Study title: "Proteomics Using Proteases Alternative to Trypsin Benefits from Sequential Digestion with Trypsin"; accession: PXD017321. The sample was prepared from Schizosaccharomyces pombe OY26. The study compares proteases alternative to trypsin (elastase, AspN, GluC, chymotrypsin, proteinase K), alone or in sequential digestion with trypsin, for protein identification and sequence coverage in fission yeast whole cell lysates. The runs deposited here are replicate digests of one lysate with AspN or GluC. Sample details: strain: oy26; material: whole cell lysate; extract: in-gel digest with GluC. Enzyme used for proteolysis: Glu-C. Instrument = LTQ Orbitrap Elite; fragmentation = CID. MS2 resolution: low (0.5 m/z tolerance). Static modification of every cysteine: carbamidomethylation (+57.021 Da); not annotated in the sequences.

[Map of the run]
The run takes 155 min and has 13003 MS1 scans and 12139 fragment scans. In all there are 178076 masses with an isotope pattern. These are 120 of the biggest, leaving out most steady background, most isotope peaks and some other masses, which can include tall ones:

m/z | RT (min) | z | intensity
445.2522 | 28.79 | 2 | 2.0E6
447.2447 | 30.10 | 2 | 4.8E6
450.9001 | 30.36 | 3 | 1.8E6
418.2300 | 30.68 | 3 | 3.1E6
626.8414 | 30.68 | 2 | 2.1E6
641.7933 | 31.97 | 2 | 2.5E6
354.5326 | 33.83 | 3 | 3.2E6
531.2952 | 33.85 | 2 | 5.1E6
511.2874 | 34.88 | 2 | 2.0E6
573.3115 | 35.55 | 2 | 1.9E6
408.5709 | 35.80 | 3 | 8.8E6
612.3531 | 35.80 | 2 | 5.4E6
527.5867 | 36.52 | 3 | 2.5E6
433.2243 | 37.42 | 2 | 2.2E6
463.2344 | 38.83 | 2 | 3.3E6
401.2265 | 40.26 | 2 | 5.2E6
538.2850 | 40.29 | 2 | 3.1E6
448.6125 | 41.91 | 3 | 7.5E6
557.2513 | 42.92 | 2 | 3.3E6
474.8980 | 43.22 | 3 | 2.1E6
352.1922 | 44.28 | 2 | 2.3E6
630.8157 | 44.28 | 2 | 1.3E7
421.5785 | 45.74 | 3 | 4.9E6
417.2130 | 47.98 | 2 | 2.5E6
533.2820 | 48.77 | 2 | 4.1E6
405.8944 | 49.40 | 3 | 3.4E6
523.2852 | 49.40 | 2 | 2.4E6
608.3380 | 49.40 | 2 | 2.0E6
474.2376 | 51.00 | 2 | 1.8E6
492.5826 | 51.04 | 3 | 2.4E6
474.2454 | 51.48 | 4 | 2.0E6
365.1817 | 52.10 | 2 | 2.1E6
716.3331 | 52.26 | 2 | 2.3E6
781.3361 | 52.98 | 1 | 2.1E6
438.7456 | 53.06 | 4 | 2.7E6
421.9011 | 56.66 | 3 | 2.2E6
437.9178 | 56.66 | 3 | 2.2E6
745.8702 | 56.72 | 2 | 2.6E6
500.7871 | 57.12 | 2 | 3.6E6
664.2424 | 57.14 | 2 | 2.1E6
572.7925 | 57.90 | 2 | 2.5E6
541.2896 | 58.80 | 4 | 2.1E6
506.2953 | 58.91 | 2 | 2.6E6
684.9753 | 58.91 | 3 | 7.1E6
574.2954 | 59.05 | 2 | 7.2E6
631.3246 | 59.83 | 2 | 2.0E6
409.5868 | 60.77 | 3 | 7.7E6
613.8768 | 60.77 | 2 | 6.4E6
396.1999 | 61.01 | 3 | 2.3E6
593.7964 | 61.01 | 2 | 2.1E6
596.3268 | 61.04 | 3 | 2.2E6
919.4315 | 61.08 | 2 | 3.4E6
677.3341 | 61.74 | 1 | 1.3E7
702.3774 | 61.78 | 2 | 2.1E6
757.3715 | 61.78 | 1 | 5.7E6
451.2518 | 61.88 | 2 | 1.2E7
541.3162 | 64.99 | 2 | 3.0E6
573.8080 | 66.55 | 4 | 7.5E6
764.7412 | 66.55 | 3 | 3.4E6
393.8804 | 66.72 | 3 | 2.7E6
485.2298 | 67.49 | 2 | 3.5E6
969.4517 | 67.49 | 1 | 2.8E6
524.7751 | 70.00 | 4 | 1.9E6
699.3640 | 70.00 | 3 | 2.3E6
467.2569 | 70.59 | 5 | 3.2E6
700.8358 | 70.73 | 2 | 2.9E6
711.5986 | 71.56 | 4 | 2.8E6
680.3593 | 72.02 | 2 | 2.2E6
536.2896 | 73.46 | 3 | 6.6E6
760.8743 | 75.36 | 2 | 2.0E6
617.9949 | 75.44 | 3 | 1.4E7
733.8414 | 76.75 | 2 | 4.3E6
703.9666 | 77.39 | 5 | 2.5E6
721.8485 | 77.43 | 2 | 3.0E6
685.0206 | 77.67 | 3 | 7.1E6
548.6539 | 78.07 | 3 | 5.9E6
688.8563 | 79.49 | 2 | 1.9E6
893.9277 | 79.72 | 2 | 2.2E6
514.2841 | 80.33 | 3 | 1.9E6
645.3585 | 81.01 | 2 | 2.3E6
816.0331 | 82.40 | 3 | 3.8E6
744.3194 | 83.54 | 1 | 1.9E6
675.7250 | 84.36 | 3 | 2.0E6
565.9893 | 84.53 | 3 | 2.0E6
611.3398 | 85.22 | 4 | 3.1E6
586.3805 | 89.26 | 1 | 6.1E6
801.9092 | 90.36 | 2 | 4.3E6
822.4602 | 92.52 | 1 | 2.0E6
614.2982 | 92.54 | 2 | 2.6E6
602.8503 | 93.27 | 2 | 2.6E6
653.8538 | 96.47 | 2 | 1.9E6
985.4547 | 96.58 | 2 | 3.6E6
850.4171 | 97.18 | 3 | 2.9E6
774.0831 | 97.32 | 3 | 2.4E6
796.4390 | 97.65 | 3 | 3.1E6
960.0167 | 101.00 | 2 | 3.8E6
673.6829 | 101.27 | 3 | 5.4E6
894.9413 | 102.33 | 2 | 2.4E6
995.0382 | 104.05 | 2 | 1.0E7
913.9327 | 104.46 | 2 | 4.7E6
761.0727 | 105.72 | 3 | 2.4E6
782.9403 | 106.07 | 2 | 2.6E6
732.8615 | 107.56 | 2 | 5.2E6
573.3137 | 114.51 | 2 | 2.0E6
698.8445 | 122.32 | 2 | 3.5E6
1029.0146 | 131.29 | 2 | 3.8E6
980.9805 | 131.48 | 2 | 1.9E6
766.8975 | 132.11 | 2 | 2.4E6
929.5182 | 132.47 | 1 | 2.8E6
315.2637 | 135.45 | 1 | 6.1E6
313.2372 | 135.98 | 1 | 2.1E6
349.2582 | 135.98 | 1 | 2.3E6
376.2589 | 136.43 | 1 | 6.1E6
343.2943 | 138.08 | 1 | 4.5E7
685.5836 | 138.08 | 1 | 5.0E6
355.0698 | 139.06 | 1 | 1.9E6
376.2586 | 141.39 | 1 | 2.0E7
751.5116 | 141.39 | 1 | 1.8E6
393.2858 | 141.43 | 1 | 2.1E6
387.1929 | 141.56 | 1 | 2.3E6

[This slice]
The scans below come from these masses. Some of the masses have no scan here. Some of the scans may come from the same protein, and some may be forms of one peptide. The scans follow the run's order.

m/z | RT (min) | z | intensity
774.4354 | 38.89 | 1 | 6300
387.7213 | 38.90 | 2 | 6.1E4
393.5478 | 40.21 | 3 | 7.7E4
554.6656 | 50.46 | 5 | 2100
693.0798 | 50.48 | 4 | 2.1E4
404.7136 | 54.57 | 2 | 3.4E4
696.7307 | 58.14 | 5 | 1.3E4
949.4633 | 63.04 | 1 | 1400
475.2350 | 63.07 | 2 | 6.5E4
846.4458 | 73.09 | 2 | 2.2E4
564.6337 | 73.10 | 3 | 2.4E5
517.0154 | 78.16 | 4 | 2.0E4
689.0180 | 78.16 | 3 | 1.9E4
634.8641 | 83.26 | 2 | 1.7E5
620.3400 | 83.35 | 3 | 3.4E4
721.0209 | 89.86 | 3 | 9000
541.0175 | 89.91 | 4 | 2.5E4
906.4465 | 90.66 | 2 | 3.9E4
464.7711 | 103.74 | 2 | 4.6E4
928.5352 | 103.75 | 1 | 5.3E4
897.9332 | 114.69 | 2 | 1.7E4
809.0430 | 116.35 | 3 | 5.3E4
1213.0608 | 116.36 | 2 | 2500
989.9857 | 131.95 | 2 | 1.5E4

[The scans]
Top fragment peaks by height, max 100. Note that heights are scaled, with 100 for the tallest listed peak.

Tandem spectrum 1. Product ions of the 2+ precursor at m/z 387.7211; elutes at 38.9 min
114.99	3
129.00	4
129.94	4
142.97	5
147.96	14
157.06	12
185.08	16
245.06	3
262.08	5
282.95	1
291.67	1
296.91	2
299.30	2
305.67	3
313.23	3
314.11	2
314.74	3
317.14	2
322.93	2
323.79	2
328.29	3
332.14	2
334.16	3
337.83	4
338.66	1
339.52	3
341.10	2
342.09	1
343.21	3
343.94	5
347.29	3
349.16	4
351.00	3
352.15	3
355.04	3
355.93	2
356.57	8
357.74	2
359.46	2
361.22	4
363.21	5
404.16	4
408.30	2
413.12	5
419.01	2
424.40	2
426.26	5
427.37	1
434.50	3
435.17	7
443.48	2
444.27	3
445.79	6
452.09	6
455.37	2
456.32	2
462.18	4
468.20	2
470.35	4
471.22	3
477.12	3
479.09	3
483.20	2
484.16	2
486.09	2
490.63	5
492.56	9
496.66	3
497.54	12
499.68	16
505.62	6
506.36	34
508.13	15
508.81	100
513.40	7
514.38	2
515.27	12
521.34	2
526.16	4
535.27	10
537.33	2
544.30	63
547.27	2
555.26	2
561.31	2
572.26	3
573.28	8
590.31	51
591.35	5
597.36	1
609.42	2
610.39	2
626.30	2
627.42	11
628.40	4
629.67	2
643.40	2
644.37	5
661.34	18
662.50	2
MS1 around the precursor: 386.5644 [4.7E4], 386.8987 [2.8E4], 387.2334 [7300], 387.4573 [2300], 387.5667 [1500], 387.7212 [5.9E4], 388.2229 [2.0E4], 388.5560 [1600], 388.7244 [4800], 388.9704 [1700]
Peak annotations: 147.96 y1, 262.08 y2, 349.16 y3, 462.18 y4, 590.31 y5, 661.34 y6, 185.08 b2, 313.23 b3, 426.26 b4, 513.40 b5, 627.42 b6, 245.06 y2-NH3, 572.26 y5-H2O, 573.28 y5-NH3, 157.06 a2, 427.37 b4 13C, 514.38 b5 13C, 591.35 y5 13C, 628.40 b6 13C, 662.50 y6 13C
Sequences that fit:
#1 LAKLSNE 0.90

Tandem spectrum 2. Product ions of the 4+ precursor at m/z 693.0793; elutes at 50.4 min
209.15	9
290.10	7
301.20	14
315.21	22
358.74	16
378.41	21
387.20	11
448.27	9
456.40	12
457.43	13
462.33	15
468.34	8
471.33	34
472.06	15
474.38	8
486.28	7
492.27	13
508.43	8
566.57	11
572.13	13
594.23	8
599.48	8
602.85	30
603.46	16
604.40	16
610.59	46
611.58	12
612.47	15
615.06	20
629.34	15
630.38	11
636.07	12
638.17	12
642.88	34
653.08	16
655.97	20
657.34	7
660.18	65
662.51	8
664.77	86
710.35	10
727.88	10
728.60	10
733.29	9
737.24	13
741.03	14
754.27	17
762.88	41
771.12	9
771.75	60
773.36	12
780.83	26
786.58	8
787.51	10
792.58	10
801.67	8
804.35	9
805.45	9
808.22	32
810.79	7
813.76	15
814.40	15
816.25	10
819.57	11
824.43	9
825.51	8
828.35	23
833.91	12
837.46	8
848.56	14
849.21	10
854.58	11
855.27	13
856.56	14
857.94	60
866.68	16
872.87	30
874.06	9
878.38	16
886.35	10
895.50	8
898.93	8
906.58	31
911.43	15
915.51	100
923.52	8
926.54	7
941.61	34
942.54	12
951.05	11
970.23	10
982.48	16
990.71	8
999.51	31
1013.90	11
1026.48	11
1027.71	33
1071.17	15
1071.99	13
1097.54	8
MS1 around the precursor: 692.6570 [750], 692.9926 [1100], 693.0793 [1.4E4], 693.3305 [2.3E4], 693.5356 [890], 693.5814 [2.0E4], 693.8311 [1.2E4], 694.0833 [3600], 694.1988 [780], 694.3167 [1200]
Peak annotations: 468.34 y4, 710.35 y6, 1026.48 y9, 1097.54 y10, 866.68 y16^2, 610.59 y17^3, 1027.71 y20^2, 1071.17 y21^2, 209.15 b2, 492.27 b5, 629.34 b6, 315.21 b6^2, 358.74 b7^2, 773.36 b8, 387.20 b8^2, 941.61 b10, 471.33 b10^2, 290.10 b3-H2O, 942.54 b10 13C
Sequences that fit:
#1 HAVSPHSGPAPPSYSSLASNDNKHQSP 0.99

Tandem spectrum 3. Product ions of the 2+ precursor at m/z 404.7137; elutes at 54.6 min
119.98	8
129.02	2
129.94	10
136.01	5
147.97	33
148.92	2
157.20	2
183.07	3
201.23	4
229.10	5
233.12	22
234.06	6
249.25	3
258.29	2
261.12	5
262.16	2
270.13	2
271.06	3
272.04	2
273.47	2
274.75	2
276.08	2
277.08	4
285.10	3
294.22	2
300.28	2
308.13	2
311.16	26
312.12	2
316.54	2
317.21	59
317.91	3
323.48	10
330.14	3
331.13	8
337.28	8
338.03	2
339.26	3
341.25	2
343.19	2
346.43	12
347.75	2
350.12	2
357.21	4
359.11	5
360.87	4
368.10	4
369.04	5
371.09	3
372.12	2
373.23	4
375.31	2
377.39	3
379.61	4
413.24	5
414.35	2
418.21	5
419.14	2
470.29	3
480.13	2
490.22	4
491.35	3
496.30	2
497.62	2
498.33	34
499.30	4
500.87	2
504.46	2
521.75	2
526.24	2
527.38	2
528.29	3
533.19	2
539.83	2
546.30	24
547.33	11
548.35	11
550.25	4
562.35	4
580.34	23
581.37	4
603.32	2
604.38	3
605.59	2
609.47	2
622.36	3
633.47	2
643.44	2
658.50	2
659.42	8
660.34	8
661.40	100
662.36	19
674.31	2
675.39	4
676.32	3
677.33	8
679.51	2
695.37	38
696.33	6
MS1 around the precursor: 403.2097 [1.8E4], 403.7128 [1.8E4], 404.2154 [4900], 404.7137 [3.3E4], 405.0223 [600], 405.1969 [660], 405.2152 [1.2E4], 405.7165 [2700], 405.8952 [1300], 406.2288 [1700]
Peak annotations: none made
Sequences that fit: none found

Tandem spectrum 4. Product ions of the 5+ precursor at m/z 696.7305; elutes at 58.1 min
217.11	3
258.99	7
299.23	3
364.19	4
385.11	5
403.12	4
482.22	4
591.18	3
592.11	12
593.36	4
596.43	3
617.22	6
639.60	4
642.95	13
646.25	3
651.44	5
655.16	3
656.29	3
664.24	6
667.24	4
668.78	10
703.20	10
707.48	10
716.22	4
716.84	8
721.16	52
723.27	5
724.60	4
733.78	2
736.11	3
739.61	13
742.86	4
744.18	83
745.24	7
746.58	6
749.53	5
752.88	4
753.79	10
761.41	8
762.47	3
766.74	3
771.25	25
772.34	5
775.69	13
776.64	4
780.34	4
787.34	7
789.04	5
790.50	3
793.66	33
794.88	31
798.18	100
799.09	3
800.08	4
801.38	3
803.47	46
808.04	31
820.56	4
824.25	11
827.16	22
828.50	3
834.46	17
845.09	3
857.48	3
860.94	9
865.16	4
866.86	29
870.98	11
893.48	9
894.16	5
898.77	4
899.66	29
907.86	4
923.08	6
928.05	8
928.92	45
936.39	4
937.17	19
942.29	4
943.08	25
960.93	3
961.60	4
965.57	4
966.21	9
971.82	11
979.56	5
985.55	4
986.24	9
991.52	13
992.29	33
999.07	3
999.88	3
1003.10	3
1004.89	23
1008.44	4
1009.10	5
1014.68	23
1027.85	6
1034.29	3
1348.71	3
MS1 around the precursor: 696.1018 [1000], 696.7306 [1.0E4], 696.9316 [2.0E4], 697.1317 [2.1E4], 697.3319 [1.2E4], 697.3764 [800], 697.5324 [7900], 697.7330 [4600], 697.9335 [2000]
Peak annotations: none made
Sequences that fit: no confident match

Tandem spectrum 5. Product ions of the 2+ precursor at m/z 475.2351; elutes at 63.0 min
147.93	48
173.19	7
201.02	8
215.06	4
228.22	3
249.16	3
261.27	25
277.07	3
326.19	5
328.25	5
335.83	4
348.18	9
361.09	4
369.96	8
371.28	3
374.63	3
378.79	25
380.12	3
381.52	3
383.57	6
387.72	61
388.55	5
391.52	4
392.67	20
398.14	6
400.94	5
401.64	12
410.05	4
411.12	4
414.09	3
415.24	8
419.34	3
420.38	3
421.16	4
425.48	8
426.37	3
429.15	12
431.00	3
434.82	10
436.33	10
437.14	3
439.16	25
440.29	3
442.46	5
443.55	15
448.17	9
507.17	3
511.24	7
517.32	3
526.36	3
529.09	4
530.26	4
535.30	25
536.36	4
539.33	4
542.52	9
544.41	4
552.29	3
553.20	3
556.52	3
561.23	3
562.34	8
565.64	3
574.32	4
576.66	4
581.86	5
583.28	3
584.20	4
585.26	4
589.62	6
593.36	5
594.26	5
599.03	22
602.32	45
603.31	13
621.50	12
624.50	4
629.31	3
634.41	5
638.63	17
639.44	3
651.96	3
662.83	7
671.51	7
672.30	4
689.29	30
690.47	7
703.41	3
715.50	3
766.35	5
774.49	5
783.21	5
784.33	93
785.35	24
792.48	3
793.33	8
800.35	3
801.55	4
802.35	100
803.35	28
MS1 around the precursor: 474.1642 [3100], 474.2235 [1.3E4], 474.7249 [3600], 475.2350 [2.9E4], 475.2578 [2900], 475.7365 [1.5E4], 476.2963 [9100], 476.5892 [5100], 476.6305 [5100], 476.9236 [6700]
Peak annotations: 147.93 y1, 348.18 y3, 511.24 y4, 326.19 b3, 439.16 b4, 602.32 b5, 689.29 b6, 802.35 b7, 401.64 b7^2, 421.16 b4-H2O, 784.33 b7-H2O, 440.29 b4 13C, 603.31 b5 13C, 690.47 b6 13C, 785.35 b7-H2O 13C, 803.35 b7 13C
Sequences that fit:
#1 STHLYSLE 0.99

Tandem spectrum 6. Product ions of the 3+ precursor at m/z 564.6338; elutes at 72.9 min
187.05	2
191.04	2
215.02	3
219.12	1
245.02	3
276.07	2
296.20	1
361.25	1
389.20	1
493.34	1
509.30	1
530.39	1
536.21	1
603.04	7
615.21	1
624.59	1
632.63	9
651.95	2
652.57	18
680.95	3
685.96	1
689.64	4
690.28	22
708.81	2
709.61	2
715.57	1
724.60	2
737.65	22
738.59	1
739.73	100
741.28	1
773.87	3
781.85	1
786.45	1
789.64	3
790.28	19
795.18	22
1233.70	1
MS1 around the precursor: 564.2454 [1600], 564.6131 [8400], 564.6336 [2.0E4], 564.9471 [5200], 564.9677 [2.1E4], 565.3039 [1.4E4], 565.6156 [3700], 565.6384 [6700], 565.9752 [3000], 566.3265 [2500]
Peak annotations: 245.02 y2, 632.63 y12^2, 690.28 y13^2, 739.73 y14^2, 790.28 y15^2, 215.02 b2, 724.60 b14^2, 680.95 y13-H2O^2, 187.05 a2
Sequences that fit:
#1 LTVDFVGVGKKSSEPE 0.90

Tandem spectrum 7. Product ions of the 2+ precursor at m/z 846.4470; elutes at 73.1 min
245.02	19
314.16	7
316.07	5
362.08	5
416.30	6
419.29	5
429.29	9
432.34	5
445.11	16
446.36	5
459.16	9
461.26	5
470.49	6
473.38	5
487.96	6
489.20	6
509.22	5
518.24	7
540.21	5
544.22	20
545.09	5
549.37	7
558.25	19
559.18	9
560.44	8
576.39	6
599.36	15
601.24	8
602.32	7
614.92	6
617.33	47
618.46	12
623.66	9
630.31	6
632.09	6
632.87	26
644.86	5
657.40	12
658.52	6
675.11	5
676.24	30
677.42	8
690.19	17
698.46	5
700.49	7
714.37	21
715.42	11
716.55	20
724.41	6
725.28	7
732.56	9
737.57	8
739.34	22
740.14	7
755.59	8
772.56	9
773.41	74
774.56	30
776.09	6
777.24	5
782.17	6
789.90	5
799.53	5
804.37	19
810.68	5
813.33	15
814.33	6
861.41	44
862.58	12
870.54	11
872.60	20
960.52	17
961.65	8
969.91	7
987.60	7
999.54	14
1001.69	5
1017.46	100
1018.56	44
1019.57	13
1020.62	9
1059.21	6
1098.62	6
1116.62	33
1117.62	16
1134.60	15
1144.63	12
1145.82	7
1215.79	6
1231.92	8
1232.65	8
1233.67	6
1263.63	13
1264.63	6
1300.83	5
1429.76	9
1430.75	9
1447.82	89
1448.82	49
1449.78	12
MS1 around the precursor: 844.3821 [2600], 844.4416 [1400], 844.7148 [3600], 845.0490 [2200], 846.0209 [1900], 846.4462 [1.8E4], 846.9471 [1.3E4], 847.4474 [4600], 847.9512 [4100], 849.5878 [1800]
The same neutral mass as scan 6, in a different charge state and at about the same time. The peaks in common include scan 6's y2, y14^2 and y15^2.
Peak annotations: 245.02 y2, 461.26 y4, 676.24 y6, 804.37 y7, 861.41 y8, 960.52 y9, 1017.46 y10, 1116.62 y11, 1263.63 y12, 739.34 y14^2, 789.90 y15^2, 314.16 b3, 429.29 b4, 576.39 b5, 1144.63 b11, 1447.82 b14, 773.41 b15^2, 1098.62 y11-H2O, 558.25 b5-H2O, 657.40 b6-H2O, 714.37 b7-H2O, 813.33 b8-H2O, 870.54 b9-H2O, 1300.83 b13-H2O, 1429.76 b14-H2O, 1430.75 b14-NH3, 999.54 b10-NH3 or y10-H2O, 559.18 b5-H2O 13C, 658.52 b6-H2O 13C, 677.42 y6 13C, 715.42 b7-H2O 13C, 814.33 b8-H2O 13C, 862.58 y8 13C, 961.65 y9 13C, 1018.56 y10 13C, 1117.62 y11 13C, 1145.82 b11 13C, 1264.63 y12 13C, 1448.82 b14 13C
Sequences that fit:
#1 LTVDFVGVGKKSSEPE 0.99

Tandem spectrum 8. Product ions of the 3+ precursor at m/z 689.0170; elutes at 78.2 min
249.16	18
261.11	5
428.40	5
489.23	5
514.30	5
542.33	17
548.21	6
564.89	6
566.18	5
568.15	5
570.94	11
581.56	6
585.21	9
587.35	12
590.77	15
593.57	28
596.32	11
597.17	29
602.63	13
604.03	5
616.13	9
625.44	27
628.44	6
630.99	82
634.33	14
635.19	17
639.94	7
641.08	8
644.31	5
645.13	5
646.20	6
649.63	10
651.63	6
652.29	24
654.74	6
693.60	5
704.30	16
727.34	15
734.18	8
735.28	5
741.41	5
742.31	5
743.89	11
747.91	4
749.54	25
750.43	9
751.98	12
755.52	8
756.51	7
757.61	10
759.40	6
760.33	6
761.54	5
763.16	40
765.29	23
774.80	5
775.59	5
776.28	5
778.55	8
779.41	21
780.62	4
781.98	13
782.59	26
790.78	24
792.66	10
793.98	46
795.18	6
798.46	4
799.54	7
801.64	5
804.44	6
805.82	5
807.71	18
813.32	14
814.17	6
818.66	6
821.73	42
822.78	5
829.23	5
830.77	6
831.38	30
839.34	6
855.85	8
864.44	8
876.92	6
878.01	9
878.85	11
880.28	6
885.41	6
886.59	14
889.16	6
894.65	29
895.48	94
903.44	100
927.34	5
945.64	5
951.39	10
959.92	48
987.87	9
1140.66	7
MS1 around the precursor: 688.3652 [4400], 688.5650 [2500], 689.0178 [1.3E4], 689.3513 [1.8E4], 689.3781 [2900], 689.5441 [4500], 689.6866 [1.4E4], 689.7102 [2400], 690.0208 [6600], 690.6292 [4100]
Peak annotations: 261.11 y2, 568.15 y5, 831.38 y14^2, 597.17 y15^3, 951.39 y16^2, 779.41 b6, 1140.66 b9, 570.94 b9^2, 749.54 b12^2, 821.73 b14^2, 903.44 b15^2, 602.63 b15^3, 959.92 b16^2, 249.16 a2
Sequences that fit:
#1 YIKAFRVFDKDNSGYIE 0.99

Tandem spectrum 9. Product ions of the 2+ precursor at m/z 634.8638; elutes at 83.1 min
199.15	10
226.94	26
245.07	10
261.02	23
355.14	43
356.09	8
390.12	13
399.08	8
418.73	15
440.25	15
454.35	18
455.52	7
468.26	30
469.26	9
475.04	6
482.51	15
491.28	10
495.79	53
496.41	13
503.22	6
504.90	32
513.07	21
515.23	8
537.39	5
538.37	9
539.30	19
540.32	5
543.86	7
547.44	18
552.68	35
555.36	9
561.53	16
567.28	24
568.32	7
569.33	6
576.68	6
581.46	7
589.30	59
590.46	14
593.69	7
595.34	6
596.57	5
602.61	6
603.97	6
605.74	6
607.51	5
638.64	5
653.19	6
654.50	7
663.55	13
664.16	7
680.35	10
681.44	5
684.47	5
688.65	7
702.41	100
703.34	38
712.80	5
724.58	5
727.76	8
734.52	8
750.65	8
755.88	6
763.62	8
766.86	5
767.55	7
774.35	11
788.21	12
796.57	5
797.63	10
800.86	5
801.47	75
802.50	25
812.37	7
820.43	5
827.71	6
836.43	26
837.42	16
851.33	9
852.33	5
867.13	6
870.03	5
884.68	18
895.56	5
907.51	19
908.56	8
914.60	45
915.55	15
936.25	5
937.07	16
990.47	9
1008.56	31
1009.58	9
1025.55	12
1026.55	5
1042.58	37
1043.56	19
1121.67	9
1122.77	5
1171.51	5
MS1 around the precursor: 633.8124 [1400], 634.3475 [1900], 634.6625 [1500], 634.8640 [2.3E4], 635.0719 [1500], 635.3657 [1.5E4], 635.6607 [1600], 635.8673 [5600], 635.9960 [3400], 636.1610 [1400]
Peak annotations: 261.02 y2, 589.30 y5, 702.41 y6, 801.47 y7, 914.60 y8, 1042.58 y9, 226.94 b2, 355.14 b3, 468.26 b4, 567.28 b5, 680.35 b6, 836.43 b7, 418.73 b7^2, 907.51 b8, 454.35 b8^2, 1008.56 b9, 504.90 b9^2, 1121.67 b10, 684.47 y6-H2O, 1025.55 y9-NH3, 990.47 b9-H2O, 199.15 a2, 440.25 a4, 539.30 a5, 356.09 b3 13C, 469.26 b4 13C, 568.32 b5 13C, 590.46 y5 13C, 681.44 b6 13C, 703.34 y6 13C, 802.50 y7 13C, 837.42 b7 13C, 908.56 b8 13C, 915.55 y8 13C, 1009.58 b9 13C, 1026.55 y9-NH3 13C, 1043.56 y9 13C, 1122.77 b10 13C
Sequences that fit:
#1 PEQLVLRATLE 0.99

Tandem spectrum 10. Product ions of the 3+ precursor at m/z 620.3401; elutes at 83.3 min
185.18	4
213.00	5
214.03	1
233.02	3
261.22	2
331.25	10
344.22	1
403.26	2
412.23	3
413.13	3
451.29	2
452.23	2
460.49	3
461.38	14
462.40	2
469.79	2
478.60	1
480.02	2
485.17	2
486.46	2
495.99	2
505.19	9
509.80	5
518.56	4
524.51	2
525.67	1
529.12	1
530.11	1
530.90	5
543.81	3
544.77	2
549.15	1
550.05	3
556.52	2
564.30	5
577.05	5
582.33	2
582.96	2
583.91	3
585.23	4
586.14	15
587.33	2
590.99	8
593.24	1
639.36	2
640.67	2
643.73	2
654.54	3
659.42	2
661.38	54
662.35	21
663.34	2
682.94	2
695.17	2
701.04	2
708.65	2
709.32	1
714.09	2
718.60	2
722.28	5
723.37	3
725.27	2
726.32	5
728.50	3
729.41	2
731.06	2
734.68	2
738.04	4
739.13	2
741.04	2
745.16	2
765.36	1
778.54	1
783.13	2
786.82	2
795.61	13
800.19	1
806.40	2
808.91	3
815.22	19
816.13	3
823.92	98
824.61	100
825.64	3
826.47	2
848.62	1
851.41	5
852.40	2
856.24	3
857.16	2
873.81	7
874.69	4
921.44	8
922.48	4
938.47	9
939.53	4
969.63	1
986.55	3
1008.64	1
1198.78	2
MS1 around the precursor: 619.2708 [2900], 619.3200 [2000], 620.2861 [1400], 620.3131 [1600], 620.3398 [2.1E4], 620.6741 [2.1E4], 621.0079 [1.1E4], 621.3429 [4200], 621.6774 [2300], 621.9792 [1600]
Peak annotations: 451.29 y3, 564.30 y4, 661.38 y5, 331.25 y5^2, 921.44 y7, 505.19 y8^2, 795.61 y13^2, 823.92 y14^2, 851.41 b8, 938.47 b9, 590.99 b11-H2O^2, 639.36 b12-H2O^2, 185.18 a2, 461.38 y7^2 or b9-NH3^2, 815.22 y14-H2O^2 or y14-NH3^2, 662.35 y5 13C, 852.40 b8 13C, 922.48 y7 13C, 939.53 b9 13C
Sequences that fit:
#1 IVGPEKVQSPYPIRFE 0.99

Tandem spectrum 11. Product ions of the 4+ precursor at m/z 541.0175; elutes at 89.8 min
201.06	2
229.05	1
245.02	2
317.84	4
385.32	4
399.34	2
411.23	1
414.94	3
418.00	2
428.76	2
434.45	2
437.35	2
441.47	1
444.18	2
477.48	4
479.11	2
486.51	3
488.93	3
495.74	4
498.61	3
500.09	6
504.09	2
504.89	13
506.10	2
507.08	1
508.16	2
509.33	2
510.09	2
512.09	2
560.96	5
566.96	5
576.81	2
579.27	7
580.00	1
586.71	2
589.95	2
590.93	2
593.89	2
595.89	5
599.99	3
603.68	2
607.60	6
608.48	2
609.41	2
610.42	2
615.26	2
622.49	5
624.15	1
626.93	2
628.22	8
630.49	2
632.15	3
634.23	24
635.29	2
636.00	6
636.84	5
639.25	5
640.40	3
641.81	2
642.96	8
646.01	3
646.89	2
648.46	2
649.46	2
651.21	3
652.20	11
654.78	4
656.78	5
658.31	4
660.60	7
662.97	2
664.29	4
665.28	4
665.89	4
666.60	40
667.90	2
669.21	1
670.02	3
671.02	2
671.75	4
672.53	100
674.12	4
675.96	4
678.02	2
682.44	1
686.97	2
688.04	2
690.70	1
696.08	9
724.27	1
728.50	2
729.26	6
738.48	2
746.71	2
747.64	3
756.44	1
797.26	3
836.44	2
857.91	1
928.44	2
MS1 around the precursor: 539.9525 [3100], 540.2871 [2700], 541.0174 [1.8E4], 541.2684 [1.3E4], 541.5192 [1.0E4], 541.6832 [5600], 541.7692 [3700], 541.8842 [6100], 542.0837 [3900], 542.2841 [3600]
Peak annotations: 634.23 b6, 797.26 b7, 628.22 b17-H2O^3, 635.29 b6 13C
Sequences that fit:
#1 TAKFADYMKTLGEKLSDNE 0.90

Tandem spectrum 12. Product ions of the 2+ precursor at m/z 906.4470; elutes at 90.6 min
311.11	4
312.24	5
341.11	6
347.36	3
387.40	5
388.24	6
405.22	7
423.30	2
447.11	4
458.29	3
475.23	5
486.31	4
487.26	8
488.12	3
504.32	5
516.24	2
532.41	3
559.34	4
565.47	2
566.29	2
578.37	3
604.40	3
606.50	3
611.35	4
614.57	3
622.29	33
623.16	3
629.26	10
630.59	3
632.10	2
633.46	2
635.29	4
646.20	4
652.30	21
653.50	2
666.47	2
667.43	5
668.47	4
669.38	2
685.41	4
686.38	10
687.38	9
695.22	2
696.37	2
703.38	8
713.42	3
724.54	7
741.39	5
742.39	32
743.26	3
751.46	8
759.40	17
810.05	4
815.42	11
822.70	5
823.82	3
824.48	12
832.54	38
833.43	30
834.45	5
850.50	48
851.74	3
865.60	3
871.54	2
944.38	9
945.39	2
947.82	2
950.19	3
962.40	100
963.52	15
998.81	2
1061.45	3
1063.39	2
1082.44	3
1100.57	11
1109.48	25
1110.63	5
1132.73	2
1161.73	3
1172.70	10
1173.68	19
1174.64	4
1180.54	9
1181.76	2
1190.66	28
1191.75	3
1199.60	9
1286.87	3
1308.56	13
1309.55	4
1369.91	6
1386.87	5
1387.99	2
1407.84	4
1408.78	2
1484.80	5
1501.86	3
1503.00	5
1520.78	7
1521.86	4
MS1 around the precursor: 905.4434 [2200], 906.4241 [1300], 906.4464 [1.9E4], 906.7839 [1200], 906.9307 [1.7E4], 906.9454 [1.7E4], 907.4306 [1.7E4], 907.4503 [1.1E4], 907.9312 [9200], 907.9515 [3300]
Peak annotations: 311.11 y2, 622.29 y5, 962.40 y8, 1109.48 y9, 1180.54 y10, 1308.56 y11, 1520.78 y13, 405.22 b3, 504.32 b4, 703.38 b6, 850.50 b7, 1190.66 b10, 1386.87 b12, 1501.86 b13, 944.38 y8-H2O, 388.24 b3-NH3, 486.31 b4-H2O, 487.26 b4-NH3, 685.41 b6-H2O, 686.38 b6-NH3, 832.54 b7-H2O, 1172.70 b10-H2O, 1173.68 b10-NH3, 1484.80 b13-NH3, 742.39 b13-H2O^2, 604.40 a5, 488.12 b4-NH3 13C, 623.16 y5 13C, 963.52 y8 13C, 1110.63 y9 13C, 1174.64 b10-NH3 13C, 1191.75 b10 13C, 1309.55 y11 13C, 1387.99 b12 13C, 1521.86 y13 13C
Sequences that fit:
#1 QYLVKAFPNEPVDYE 0.99

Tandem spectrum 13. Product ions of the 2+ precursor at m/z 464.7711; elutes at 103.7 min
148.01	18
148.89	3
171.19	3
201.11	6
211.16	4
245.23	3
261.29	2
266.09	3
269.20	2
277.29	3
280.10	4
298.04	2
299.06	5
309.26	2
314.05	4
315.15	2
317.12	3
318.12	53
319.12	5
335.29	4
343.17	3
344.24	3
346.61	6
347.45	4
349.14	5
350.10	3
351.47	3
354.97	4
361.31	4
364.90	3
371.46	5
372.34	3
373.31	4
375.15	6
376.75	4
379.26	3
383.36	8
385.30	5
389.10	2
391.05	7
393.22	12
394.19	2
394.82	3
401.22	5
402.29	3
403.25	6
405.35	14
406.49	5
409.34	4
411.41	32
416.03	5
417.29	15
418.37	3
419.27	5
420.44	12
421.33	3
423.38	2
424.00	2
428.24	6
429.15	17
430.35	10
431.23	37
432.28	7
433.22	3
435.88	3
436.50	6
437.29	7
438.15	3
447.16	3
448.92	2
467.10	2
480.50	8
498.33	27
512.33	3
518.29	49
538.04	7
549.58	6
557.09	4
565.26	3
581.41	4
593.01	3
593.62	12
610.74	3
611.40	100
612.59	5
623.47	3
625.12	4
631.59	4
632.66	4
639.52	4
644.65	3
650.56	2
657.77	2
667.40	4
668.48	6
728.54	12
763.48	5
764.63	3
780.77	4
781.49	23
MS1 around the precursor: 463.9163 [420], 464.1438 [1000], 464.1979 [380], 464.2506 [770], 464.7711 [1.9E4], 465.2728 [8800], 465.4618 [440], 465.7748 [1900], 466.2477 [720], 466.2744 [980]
Peak annotations: 148.01 y1, 318.12 y3, 431.23 y4, 518.29 y5, 728.54 y7, 201.11 b2, 411.41 b4, 498.33 b5, 611.40 b6, 668.48 b7, 781.49 b8, 393.22 b4-H2O, 763.48 b8-H2O, 394.19 b4-H2O 13C, 432.28 y4 13C, 612.59 b6 13C, 764.63 b8-H2O 13C
Sequences that fit:
#1 VTPLSLGIE 0.90

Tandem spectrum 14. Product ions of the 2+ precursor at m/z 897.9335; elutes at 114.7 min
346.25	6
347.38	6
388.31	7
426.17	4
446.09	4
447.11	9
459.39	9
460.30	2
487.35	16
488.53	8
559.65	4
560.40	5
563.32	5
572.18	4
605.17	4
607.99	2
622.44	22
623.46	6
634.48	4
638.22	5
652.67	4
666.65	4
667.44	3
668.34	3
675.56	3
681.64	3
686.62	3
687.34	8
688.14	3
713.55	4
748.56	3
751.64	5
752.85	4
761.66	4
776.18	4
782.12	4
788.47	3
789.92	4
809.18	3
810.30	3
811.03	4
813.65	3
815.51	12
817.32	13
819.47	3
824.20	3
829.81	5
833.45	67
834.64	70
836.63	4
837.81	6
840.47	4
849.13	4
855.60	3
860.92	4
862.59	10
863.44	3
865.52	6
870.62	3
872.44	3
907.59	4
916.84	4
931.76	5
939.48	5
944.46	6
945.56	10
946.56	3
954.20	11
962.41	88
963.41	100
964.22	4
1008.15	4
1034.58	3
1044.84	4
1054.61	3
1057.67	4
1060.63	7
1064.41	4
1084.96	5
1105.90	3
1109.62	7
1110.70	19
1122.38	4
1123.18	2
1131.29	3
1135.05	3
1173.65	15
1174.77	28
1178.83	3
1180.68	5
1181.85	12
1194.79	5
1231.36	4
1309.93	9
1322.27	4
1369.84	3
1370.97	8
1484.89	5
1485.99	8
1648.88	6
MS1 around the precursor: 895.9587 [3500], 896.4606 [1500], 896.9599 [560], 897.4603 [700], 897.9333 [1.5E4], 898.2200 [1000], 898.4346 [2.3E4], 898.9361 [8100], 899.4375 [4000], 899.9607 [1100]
Relative to scan 12, the neutral mass is about 17.03 Da lighter. The peaks in common include that scan's y5, y8, y9 and y10. Moved by the same mass: scan 12's b3 to 388.31, b4 to 487.35, b6 to 686.62, b7 to 833.45, b10 to 1173.65.
Peak annotations: 426.17 y3, 622.44 y5, 865.52 y7, 962.41 y8, 1109.62 y9, 1180.68 y10, 388.31 b3, 487.35 b4, 686.62 b6, 833.45 b7, 1173.65 b10, 1369.84 b12, 1484.89 b13, 944.46 y8-H2O, 945.56 y8-NH3, 815.51 b7-H2O, 459.39 a4, 623.46 y5 13C, 946.56 y8-NH3 13C
Sequences that fit:
#1 (pyro)-QYLVKAFPNEPVDYE 0.99

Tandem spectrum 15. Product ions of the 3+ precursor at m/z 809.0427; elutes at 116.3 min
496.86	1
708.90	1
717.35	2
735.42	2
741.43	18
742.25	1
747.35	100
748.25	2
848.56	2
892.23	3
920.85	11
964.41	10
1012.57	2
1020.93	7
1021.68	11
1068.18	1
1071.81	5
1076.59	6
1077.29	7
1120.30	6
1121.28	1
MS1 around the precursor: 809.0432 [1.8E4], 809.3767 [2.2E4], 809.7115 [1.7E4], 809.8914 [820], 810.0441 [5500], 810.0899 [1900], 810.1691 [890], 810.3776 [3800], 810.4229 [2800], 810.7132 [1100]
Peak annotations: 892.23 y14^2, 920.85 y15^2, 964.41 y16^2, 1020.93 y17^2, 1071.81 y18^2, 1120.30 y19^2, 747.35 y19^3, 741.43 y19-H2O^3 or y19-NH3^3
Sequences that fit:
#1 ADPTNSGSFDYYDFVQRIMAK 0.90

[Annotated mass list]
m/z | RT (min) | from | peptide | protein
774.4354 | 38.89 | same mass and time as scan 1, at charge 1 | LAKLSNE | cam2
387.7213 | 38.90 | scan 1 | LAKLSNE | cam2
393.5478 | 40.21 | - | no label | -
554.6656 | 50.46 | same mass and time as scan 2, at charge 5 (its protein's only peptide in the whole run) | HAVSPHSGPAPPSYSSLASNDNKHQSP | pmp31 (rests on one peptide)
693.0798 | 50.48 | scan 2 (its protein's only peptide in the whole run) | HAVSPHSGPAPPSYSSLASNDNKHQSP | pmp31 (rests on one peptide)
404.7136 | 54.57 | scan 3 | no label | -
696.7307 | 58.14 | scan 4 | no label | -
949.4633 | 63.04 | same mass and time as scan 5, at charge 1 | STHLYSLE | cpc2
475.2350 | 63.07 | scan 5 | STHLYSLE | cpc2
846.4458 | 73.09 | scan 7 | LTVDFVGVGKKSSEPE | cpc2
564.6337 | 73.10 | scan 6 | LTVDFVGVGKKSSEPE | cpc2
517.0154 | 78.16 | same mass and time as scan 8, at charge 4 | YIKAFRVFDKDNSGYIE | cam2
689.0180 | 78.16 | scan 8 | YIKAFRVFDKDNSGYIE | cam2
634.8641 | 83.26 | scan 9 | PEQLVLRATLE | cpc2
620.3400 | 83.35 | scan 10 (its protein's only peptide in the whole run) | IVGPEKVQSPYPIRFE | fmn1 (rests on one peptide)
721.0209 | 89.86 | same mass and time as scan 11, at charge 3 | TAKFADYMKTLGEKLSDNE | cam2
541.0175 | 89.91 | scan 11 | TAKFADYMKTLGEKLSDNE | cam2
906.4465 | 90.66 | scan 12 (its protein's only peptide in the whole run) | QYLVKAFPNEPVDYE | kex1 (rests on one peptide)
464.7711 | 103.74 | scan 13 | VTPLSLGIE | ssc1
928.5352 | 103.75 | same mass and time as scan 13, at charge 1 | VTPLSLGIE | ssc1
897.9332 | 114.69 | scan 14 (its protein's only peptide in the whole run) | (pyro)-QYLVKAFPNEPVDYE | kex1 (rests on one peptide)
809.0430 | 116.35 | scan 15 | ADPTNSGSFDYYDFVQRIMAK | cam2
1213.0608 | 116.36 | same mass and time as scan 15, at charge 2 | ADPTNSGSFDYYDFVQRIMAK | cam2
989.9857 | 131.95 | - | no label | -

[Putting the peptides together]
- Scans 1, 8, 11 and 15: 4 peptides of Myosin 1 light chain cam2 (cam2, O14008). These scans cover residues 47-53, 80-115 and 123-143 of its 143 residues.
- Scans 5, 6, 7 and 9: 3 peptides of Small ribosomal subunit protein RACK1 (cpc2, Q10281). These scans cover residues 2-12, 224-231 and 270-285 of its 314 residues.